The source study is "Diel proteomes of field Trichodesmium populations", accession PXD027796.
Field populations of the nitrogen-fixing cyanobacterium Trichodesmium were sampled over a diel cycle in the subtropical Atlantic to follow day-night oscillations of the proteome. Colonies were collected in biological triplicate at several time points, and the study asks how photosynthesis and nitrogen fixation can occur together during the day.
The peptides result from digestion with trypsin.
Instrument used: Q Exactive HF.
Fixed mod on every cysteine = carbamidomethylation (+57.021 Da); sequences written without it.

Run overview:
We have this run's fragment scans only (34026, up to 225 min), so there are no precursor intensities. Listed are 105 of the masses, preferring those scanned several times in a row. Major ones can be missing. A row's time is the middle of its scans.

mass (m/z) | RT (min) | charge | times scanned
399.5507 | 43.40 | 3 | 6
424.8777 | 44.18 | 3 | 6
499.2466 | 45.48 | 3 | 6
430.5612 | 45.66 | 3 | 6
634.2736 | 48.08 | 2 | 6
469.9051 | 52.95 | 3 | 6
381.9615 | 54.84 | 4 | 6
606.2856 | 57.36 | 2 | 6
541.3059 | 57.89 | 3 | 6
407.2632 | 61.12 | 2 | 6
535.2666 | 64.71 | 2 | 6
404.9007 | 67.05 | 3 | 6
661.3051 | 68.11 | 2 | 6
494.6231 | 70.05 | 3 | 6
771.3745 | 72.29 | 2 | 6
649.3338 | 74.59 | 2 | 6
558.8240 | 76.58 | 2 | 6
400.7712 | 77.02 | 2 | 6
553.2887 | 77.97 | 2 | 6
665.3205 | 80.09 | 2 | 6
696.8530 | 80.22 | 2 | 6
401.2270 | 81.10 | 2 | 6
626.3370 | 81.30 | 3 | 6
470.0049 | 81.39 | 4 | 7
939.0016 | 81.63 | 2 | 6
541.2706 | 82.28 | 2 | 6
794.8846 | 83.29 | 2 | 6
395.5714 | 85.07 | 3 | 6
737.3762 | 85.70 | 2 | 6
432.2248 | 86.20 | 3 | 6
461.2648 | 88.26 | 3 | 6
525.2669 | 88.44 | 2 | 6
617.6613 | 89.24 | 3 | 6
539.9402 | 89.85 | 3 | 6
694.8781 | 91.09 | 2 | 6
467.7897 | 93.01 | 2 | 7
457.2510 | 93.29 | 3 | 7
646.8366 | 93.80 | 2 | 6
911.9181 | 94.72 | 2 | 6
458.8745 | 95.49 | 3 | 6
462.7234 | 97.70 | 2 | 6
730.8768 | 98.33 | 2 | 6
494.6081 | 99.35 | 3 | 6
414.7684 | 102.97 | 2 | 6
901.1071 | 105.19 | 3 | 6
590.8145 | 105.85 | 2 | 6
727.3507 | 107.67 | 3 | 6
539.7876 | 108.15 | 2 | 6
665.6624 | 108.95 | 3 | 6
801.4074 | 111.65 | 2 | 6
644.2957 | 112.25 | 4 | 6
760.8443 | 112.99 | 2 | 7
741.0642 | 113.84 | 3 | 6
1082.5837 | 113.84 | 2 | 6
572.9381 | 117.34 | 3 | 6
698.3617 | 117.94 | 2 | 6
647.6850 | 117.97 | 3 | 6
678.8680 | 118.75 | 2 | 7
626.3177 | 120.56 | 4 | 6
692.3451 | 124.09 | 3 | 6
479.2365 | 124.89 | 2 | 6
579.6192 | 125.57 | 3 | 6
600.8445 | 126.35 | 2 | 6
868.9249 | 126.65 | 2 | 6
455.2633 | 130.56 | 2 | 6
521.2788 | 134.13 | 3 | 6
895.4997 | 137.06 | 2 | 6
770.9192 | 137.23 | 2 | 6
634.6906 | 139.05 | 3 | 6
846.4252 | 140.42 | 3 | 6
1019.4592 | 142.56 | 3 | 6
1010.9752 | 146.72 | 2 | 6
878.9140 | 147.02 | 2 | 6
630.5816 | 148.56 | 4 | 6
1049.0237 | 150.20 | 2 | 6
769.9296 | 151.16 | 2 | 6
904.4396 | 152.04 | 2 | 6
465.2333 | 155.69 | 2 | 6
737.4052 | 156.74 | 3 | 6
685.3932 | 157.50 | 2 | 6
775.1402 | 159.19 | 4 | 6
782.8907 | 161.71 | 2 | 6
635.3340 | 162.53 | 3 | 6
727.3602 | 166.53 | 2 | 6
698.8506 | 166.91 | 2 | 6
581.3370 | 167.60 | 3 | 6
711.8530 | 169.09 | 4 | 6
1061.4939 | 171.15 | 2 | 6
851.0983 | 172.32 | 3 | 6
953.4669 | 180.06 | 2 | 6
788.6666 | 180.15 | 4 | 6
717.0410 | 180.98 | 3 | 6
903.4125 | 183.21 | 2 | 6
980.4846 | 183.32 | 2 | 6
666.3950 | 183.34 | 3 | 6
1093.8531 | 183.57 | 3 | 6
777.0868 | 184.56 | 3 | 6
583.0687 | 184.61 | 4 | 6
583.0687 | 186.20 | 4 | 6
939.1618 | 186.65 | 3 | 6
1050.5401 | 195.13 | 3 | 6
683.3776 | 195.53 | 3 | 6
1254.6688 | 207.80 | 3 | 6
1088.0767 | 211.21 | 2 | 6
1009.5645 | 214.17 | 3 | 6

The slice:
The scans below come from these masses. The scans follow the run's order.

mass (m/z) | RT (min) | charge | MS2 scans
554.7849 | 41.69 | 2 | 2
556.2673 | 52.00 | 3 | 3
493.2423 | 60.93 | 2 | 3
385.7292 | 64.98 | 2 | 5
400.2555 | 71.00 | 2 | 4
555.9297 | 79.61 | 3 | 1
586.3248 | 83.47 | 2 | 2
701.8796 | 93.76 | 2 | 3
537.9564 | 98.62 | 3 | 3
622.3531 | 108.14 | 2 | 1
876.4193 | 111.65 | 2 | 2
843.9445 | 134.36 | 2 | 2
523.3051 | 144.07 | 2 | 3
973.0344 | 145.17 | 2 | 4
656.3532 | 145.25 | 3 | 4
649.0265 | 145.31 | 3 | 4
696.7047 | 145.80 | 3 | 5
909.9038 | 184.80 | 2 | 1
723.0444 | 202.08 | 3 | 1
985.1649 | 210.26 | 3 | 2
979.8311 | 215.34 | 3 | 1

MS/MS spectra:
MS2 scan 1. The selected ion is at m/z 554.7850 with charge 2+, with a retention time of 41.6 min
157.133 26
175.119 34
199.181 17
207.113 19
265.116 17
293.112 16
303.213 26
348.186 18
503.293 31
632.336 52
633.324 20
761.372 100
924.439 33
Assignments: y1 = 175.12 | y2 = 303.21 | y4 = 503.29 | y5 = 632.34 | y6 = 761.37 | y7 = 924.44 | b3 = 348.19 | a2 = 157.13 | int(YE-CO) = 265.12 | int(YE) = 293.11
Assignment: LAYEEAEKR - secure

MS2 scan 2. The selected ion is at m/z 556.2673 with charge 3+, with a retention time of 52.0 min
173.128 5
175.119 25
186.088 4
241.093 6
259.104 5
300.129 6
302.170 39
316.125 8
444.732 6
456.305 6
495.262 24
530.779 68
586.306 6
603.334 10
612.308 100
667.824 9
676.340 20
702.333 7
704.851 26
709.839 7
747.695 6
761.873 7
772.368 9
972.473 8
Assignments: y1 = 175.12 | y5 = 603.33 | y5^2 = 302.17 | y8^2 = 444.73 | y9^2 = 495.26 | y10^2 = 530.78 | y11^2 = 612.31 | y12^2 = 676.34 | y13^2 = 704.85 | y14^2 = 761.87 | b3 = 259.10 | b4 = 316.13 | y5-NH3 = 586.31 | y7-NH3 = 772.37 | y12-NH3^2 = 667.82 | b3-H2O = 241.09 | int(GQ) = 186.09 | int(NGQ) = 300.13
Assignment: GSNGQYATVADSANRR - secure

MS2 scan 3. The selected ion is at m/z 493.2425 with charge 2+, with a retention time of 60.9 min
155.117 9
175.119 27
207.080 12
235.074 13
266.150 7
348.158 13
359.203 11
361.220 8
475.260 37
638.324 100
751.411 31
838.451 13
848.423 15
Assignments: y1 = 175.12 | y3 = 361.22 | y4 = 475.26 | y5 = 638.32 | y6 = 751.41 | y7 = 838.45 | b2 = 235.07 | b3 = 348.16 | a2 = 207.08
Assignment: M(+15.99)SIYNSVR - secure

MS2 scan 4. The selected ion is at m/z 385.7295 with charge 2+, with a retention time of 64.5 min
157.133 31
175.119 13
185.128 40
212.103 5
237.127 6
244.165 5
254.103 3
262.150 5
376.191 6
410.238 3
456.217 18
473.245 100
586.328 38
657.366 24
Assignments: y1 = 175.12 | y2 = 262.15 | y3 = 376.19 | y4 = 473.25 | y4^2 = 237.13 | y5 = 586.33 | y6 = 657.37 | b2 = 185.13 | y4-NH3 = 456.22 | a2 = 157.13 | int(PN) = 212.10
Assignment: LALPNSR - secure

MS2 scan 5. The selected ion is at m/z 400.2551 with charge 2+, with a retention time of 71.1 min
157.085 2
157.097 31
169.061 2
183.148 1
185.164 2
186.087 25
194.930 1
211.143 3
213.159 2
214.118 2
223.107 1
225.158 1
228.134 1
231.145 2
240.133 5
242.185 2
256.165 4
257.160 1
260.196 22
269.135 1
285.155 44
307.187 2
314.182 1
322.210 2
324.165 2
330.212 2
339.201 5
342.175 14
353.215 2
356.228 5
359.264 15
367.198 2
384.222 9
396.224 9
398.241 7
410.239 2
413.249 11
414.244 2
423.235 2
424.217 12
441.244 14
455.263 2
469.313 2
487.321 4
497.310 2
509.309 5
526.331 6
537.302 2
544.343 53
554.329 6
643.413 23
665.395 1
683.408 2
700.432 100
Assignments: y2 = 260.20 | y3 = 359.26 | y4 = 487.32 | y5 = 544.34 | y6 = 643.41 | y6^2 = 322.21 | y7 = 700.43 | b2 = 157.10 | b3 = 256.17 | b5 = 441.24 | y2-H2O = 242.19 | y4-H2O = 469.31 | y7-NH3 = 683.41 | b5-H2O = 423.24 | b5-NH3 = 424.22 | a5 = 413.25 | int(VI-CO) = 185.16 | int(GQ) = 186.09 | int(VI) = 213.16 | int(GVG) = 214.12 | int(QV) = 228.13 | int(VGQ) = 285.16 | int(GVGQ) = 342.18 | int(VGQV) = 384.22 | int(GQVI) = 398.24
Assignment: VGVGQVIK - secure

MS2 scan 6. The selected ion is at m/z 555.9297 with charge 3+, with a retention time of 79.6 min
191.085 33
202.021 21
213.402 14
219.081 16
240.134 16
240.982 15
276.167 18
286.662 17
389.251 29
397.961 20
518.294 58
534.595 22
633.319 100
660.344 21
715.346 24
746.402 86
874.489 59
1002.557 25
Assignments: y2 = 276.17 | y3 = 389.25 | y4 = 518.29 | y5 = 633.32 | y6 = 746.40 | y7 = 874.49 | y8 = 1002.56 | b2 = 219.08 | y12-H2O^2 = 715.35 | a2 = 191.09 | precursor-CH4SO^3 = 534.60
Assignment: M(+15.99)ASDNEQKLDELSR(+14.02) - favoured; else M(+15.99)ASDNEQKLDE(+14.02)LSR - outside chance

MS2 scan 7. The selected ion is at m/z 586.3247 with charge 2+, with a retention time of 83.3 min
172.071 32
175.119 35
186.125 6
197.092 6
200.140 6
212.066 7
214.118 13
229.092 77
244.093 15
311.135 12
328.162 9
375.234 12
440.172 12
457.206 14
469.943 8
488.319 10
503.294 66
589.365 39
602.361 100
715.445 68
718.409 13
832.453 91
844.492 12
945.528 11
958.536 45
Assignments: y1 = 175.12 | y4 = 503.29 | y5 = 602.36 | y6 = 715.45 | y7 = 844.49 | y8 = 958.54 | b2 = 214.12 | b3 = 328.16 | b4 = 457.21 | b2-NH3 = 197.09 | b3-NH3 = 311.14 | b4-NH3 = 440.17 | a2 = 186.13 | int(NN) = 229.09 | int(NE) = 244.09
Assignment: VNNEIVSIQR - secure

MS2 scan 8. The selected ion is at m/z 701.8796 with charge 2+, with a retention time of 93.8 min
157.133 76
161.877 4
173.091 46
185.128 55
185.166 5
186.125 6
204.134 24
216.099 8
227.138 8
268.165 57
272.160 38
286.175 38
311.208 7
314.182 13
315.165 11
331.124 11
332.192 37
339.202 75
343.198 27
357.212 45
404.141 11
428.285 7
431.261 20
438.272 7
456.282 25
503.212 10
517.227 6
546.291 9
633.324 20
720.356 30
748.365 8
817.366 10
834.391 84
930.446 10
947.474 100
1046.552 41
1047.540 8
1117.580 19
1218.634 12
Assignments: y2 = 204.13 | y3 = 332.19 | y4 = 431.26 | y5 = 546.29 | y6 = 633.32 | y7 = 720.36 | y8 = 834.39 | y9 = 947.47 | y10 = 1046.55 | y11 = 1117.58 | y12 = 1218.63 | b2 = 185.13 | b3 = 286.18 | b4 = 357.21 | b5 = 456.28 | y2-H2O = 186.13 | y3-H2O = 314.18 | y3-NH3 = 315.17 | y8-NH3 = 817.37 | y9-NH3 = 930.45 | b3-H2O = 268.17 | b4-H2O = 339.20 | b5-H2O = 438.27 | a2 = 157.13 | a5 = 428.29 | int(TA) = 173.09 | int(TAV) = 272.16 | int(NSSD) = 404.14
Assignment: AITAVINSSDVQGK - secure

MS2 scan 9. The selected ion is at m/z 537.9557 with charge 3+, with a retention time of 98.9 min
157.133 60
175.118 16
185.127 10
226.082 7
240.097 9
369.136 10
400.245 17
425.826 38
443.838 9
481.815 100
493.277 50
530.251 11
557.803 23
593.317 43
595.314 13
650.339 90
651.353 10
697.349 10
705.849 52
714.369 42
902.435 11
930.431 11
Assignments: y1 = 175.12 | y7^2 = 400.25 | y9^2 = 493.28 | y10^2 = 557.80 | y11^2 = 593.32 | y12^2 = 650.34 | y13^2 = 714.37 | b2 = 185.13 | y13-NH3^2 = 705.85 | a2 = 157.13
Assignment: ALQNAEGEVAALNRR - secure

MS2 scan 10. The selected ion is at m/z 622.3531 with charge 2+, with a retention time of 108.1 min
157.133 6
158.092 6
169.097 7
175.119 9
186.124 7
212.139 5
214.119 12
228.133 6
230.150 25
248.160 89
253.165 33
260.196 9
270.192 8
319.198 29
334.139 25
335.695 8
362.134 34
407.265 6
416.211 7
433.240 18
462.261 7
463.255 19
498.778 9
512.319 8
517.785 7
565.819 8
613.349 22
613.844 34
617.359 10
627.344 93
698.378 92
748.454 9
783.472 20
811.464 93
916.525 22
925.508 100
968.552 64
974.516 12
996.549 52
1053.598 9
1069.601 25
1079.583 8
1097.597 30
Assignments: y2 = 248.16 | y3 = 319.20 | y4 = 433.24 | y6 = 617.36 | y9 = 974.52 | y10^2 = 565.82 | b2 = 270.19 | b4 = 512.32 | b5 = 627.34 | b6 = 698.38 | b7 = 811.46 | b8 = 925.51 | b8^2 = 463.26 | b9 = 996.55 | b9^2 = 498.78 | b10 = 1097.60 | y2-H2O = 230.15 | y4-NH3 = 416.21 | b2-NH3 = 253.17 | b10-H2O = 1079.58 | a7 = 783.47 | a9 = 968.55 | a10 = 1069.60 | precursor-H2O^2 = 613.35 | precursor-NH3^2 = 613.84 | int(IN) = 228.13
Assignment: LRLEDAINATK - outside chance; else LRIEDALNATK - outside chance; else LRLEDALNATK - outside chance

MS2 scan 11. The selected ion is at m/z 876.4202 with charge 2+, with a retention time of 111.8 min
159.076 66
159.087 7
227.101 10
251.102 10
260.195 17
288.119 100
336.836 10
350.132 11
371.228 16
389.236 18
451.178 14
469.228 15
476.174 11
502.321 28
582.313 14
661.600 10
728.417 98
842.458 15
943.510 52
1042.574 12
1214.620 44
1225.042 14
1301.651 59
Assignments: y2 = 260.20 | y3 = 389.24 | y4 = 502.32 | y6 = 728.42 | y7 = 842.46 | y8 = 943.51 | y9 = 1042.57 | y11 = 1214.62 | y12 = 1301.65 | b2 = 159.08 | b3 = 288.12 | b4 = 451.18 | y3-H2O = 371.23 | int(PE) = 227.10 | int(YS) = 251.10 | int(GEY) = 350.13 | int(PEIE) = 469.23 | int(PEIEI) = 582.31
Assignment: TGEYSGDVTNPEIEIK - secure

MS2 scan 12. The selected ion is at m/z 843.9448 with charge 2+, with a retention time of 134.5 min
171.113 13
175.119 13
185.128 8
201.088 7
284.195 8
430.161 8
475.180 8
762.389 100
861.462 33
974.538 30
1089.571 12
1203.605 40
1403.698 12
Assignments: y1 = 175.12 | y7 = 762.39 | y8 = 861.46 | y9 = 974.54 | y10 = 1089.57 | y11 = 1203.61 | y13 = 1403.70 | b2 = 171.11 | b3 = 284.20 | int(AI) = 185.13 | int(AE) = 201.09
Assignment: VAIAENDLVGGTCVIR - secure

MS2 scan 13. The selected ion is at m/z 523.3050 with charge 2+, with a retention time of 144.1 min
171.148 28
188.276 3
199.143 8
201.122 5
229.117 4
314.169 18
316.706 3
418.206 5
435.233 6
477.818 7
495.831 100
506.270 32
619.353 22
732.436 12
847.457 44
Assignments: y3 = 435.23 | y4 = 506.27 | y5 = 619.35 | y6 = 732.44 | y7 = 847.46 | b2 = 199.14 | b3 = 314.17 | y3-NH3 = 418.21 | a2 = 171.15 | int(DL-CO) = 201.12 | int(DL) = 229.12
Assignment: VVDLLAPYR - secure

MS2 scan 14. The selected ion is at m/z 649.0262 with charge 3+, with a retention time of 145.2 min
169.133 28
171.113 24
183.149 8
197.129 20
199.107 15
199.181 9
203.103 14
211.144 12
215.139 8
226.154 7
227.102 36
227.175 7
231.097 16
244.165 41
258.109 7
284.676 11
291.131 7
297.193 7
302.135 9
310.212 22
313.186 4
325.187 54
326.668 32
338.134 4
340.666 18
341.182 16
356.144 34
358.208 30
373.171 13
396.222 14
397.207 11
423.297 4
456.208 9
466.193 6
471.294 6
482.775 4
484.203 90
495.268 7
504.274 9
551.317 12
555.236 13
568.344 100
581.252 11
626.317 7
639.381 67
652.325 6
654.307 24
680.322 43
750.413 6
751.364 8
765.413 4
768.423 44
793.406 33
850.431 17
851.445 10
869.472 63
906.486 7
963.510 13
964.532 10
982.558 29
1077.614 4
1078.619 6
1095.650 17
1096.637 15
Assignments: y2 = 244.17 | y3 = 358.21 | y4 = 471.29 | y5 = 568.34 | y5^2 = 284.68 | y6 = 639.38 | y7 = 768.42 | y8 = 869.47 | y9 = 982.56 | y10 = 1095.65 | b2 = 171.11 | b4 = 397.21 | b6 = 654.31 | b7 = 751.36 | b8 = 850.43 | b9 = 963.51 | y2-H2O = 226.15 | y3-NH3 = 341.18 | y5-NH3 = 551.32 | y7-H2O = 750.41 | y9-H2O^2 = 482.78 | y10-NH3 = 1078.62 | a6 = 626.32 | int(PV-CO) = 169.13 | int(PL-CO) = 183.15 | int(PV) = 197.13 | int(PE-CO) = 199.11 | int(LL-CO) = 199.18 | int(TE-CO) = 203.10 | int(PL) = 211.14 | int(LT) = 215.14 | int(PE) = 227.10 | int(LL) = 227.18 | int(TE) = 231.10 | int(EQ) = 258.11 | int(TEA) = 302.14 | int(PVL) = 310.21 | int(QPV) = 325.19 | int(PEE-H2O) = 338.13 | int(PEE) = 356.14 | int(APLN) = 396.22 | int(PVLL) = 423.30 | int(PEEQ) = 484.20 | int(PEEQP) = 581.25 | int(PEEQPV) = 680.32
Assignment: VAPEEQPVLLTEAPLNPK - secure

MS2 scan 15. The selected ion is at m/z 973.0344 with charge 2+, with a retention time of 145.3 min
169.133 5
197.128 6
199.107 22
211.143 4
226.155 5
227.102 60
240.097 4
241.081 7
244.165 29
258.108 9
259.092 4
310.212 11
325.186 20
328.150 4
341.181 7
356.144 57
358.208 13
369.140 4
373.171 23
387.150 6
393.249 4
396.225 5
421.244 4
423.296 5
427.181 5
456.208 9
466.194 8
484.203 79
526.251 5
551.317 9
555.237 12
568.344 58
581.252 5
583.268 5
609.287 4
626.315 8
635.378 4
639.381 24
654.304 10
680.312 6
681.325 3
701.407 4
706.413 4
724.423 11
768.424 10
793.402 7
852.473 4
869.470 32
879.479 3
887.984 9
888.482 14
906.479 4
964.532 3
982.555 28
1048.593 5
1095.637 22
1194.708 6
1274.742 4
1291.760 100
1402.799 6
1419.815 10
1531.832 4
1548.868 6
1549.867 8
Same neutral mass as scan 14, in a different charge state and at about the same time. Shared peaks include scan 14's y2, y3, y5, y6, y7, y8, y9 and y10.
Assignments: y2 = 244.17 | y3 = 358.21 | y5 = 568.34 | y6 = 639.38 | y7 = 768.42 | y8 = 869.47 | y9 = 982.56 | y10 = 1095.64 | y11 = 1194.71 | y12 = 1291.76 | y13 = 1419.82 | y14 = 1548.87 | y16^2 = 887.98 | b5 = 526.25 | b6 = 654.30 | y2-H2O = 226.16 | y3-NH3 = 341.18 | y5-NH3 = 551.32 | y12-NH3 = 1274.74 | y13-NH3 = 1402.80 | y13-H2O^2 = 701.41 | y14-NH3 = 1531.83 | a6 = 626.32 | int(PV-CO) = 169.13 | int(PV) = 197.13 | int(PE-CO) = 199.11 | int(PL) = 211.14 | int(PE) = 227.10 | int(EQ-H2O) = 240.10 | int(EE-H2O) = 241.08 | int(EQ) = 258.11 | int(EE) = 259.09 | int(PVL) = 310.21 | int(QPV) = 325.19 | int(PEE) = 356.14 | int(EEQ-H2O) = 369.14 | int(EEQ) = 387.15 | int(APLN) = 396.23 | int(PVLL) = 423.30 | int(APEE) = 427.18 | int(PEEQ) = 484.20 | int(PEEQP) = 581.25 | y16^2 isotope = 888.48 | y14 isotope = 1549.87
Assignment: VAPEEQPVLLTEAPLNPK - secure

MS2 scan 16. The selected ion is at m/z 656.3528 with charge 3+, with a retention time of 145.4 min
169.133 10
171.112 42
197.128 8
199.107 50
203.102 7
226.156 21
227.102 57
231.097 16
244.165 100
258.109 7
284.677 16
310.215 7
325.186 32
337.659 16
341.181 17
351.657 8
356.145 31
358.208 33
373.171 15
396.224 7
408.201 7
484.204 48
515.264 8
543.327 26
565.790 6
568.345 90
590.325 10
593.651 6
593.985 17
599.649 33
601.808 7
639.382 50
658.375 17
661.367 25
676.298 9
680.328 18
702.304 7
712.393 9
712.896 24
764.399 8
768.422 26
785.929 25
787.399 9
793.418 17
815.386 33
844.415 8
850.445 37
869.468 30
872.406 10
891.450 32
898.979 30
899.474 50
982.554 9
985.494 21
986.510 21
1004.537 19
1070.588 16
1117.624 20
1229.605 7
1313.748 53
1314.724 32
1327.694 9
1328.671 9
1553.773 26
Against scan 14, the neutral mass is about 21.98 Da heavier. Recurring here: that scan's y2, y3, y5, y5^2, y6, y7, y8 and y9. Moved by the same mass: that scan's b6 to 676.30, b8 to 872.41, b9 to 985.49.
Assignments: y2 = 244.17 | y3 = 358.21 | y5 = 568.35 | y5^2 = 284.68 | y6 = 639.38 | y7 = 768.42 | y8 = 869.47 | y9 = 982.55 | y14^2 = 785.93 | y15^2 = 850.45 | y16^2 = 898.98 | y16^3 = 599.65 | b2 = 171.11 | b6 = 676.30 | b8 = 872.41 | b9 = 985.49 | b12 = 1328.67 | y2-H2O = 226.16 | y3-NH3 = 341.18 | a8 = 844.42 | int(QPV) = 325.19 | int(APLN) = 396.22 | int(PEE(+21.98)QPV) = 702.30 | y16^2 isotope = 899.47
Assignment: VAPEEQPVLLTEAPLNPK plus a sodium ion in place of a proton (+21.982 Da), site not determined - probable

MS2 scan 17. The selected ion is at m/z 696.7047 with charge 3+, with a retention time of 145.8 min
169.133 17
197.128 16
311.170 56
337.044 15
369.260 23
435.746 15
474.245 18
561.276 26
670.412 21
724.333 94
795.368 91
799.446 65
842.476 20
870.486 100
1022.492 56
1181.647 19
Assignments: y4 = 474.25 | y5 = 561.28 | y6 = 724.33 | y7 = 795.37 | y9 = 1022.49 | b3 = 369.26 | b6 = 670.41 | b7 = 799.45 | b8 = 870.49 | b8^2 = 435.75 | int(VP-CO) = 169.13 | int(VP) = 197.13 | int(PVN) = 311.17
Assignment: RLVPGFEAPVNLAYSQGNR - secure

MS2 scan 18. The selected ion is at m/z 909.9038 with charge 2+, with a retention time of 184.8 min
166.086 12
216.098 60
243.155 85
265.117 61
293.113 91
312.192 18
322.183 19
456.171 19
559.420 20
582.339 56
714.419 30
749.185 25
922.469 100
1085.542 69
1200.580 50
Assignments: y2 = 322.18 | y4 = 582.34 | y7 = 922.47 | y8 = 1085.54 | y9 = 1200.58 | b2 = 293.11 | b3 = 456.17 | a2 = 265.12
Assignment: YEYYDYPQDFIFR - secure

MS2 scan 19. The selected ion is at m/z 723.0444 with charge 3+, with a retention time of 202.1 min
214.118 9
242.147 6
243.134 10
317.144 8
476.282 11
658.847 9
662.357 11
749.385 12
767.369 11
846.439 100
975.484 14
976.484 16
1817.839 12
Assignments: y4 = 476.28 | y5 = 662.36 | y6 = 749.39 | y7 = 846.44 | y8 = 975.48 | b7 = 767.37 | int(LQ) = 242.15 | int(LE) = 243.13 | y8 isotope = 976.48
Assignment: ISFGQYALQALEPSWITSR - probable

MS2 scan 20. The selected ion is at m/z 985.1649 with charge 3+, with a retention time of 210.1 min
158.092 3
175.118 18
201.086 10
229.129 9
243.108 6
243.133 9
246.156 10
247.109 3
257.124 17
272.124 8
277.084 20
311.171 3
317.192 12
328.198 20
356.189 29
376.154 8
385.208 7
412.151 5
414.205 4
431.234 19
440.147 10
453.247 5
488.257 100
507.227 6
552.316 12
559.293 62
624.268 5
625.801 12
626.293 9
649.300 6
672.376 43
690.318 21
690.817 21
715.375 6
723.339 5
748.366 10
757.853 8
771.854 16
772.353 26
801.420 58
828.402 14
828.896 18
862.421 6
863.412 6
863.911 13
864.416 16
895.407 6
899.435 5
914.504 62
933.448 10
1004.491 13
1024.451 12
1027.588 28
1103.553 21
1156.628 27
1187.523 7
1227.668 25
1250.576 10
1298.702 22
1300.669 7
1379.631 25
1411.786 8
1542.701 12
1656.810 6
Assignments: y1 = 175.12 | y2 = 246.16 | y3 = 317.19 | y4 = 431.23 | y5 = 488.26 | y6 = 559.29 | y7 = 672.38 | y8 = 801.42 | y9 = 914.50 | y10 = 1027.59 | y11 = 1156.63 | y12 = 1227.67 | y13 = 1298.70 | y14 = 1411.79 | b5 = 356.19 | b6 = 453.25 | b7 = 552.32 | b8 = 715.38 | b10 = 933.45 | b11 = 1004.49 | b12 = 1103.55 | b14 = 1379.63 | b15 = 1542.70 | y1-NH3 = 158.09 | y2-NH3 = 229.13 | y4-NH3 = 414.21 | a5 = 328.20 | int(AE) = 201.09 | int(AGN) = 243.11 | int(EI) = 243.13 | int(VM(+15.99)) = 247.11 | int(NAA) = 257.12 | int(AAE) = 272.12 | int(M(+15.99)E) = 277.08 | int(VM(+15.99)E) = 376.15 | int(LAAE) = 385.21 | int(M(+15.99)EY) = 440.15 | int(PVYM(+15.99)) = 507.23 | int(PVYM(+15.99)AA) = 649.30
Assignment: VGAGAPVYM(+15.99)AAVM(+15.99)EYLAAEILELAGNAAR - secure

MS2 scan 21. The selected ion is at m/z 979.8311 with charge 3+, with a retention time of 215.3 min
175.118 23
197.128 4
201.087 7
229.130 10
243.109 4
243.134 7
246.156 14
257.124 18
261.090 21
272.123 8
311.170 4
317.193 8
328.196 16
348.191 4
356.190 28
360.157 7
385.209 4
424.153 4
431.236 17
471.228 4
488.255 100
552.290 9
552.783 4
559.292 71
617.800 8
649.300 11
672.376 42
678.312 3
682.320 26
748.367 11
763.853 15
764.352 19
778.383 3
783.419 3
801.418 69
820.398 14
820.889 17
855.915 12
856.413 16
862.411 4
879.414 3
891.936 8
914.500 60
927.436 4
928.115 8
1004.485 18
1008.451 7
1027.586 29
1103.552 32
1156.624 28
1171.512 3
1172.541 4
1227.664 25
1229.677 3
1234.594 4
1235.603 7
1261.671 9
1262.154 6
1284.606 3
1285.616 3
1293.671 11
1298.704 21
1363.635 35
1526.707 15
Against scan 20, the neutral mass is about 16.00 Da lighter. The peaks in common include scan 20's y6, y7, y8, y9, y10, y11, y12 and y13. Shifted by that mass: scan 20's b14 to 1363.64, b15 to 1526.71.
Assignments: y1 = 175.12 | y2 = 246.16 | y3 = 317.19 | y4 = 431.24 | y5 = 488.26 | y6 = 559.29 | y7 = 672.38 | y8 = 801.42 | y9 = 914.50 | y10 = 1027.59 | y11 = 1156.62 | y12 = 1227.66 | y13 = 1298.70 | b5 = 356.19 | b9 = 862.41 | b11 = 1004.49 | b12 = 1103.55 | b13 = 1234.59 | b14 = 1363.64 | b15 = 1526.71 | y2-NH3 = 229.13 | y5-NH3 = 471.23 | a5 = 328.20 | int(PV) = 197.13 | int(AE) = 201.09 | int(AGN) = 243.11 | int(EI) = 243.13 | int(NAA) = 257.12 | int(ME) = 261.09 | int(AAE) = 272.12 | int(YLA) = 348.19 | int(VME) = 360.16 | int(LAAE) = 385.21 | int(MEY) = 424.15 | int(PVYM(+15.99)AA) = 649.30
Assignment: VGAGAPVYM(+15.99)AAVMEYLAAEILELAGNAAR - secure

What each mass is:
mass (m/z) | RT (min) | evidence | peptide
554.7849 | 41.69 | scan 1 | LAYEEAEKR
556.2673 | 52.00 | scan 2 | GSNGQYATVADSANRR
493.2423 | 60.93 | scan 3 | M(+15.99)SIYNSVR
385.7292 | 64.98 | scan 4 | LALPNSR
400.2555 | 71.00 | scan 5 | VGVGQVIK
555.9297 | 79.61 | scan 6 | M(+15.99)ASDNEQKLDELSR(+14.02) (site uncertain)
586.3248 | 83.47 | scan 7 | VNNEIVSIQR
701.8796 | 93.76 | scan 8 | AITAVINSSDVQGK
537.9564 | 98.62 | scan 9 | ALQNAEGEVAALNRR
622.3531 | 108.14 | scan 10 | LRLEDAINATK (I or L uncertain)
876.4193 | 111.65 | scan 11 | TGEYSGDVTNPEIEIK
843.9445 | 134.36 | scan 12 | VAIAENDLVGGTCVIR
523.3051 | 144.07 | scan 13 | VVDLLAPYR
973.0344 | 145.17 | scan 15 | VAPEEQPVLLTEAPLNPK
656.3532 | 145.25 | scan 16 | VAPEEQPVLLTEAPLNPK and a sodium ion in place of a proton (+21.982 Da), position not fixed by the fragments
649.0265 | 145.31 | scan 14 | VAPEEQPVLLTEAPLNPK
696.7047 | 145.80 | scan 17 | RLVPGFEAPVNLAYSQGNR
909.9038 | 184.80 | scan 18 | YEYYDYPQDFIFR
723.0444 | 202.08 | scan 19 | ISFGQYALQALEPSWITSR
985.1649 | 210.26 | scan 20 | VGAGAPVYM(+15.99)AAVM(+15.99)EYLAAEILELAGNAAR
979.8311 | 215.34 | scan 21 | VGAGAPVYM(+15.99)AAVMEYLAAEILELAGNAAR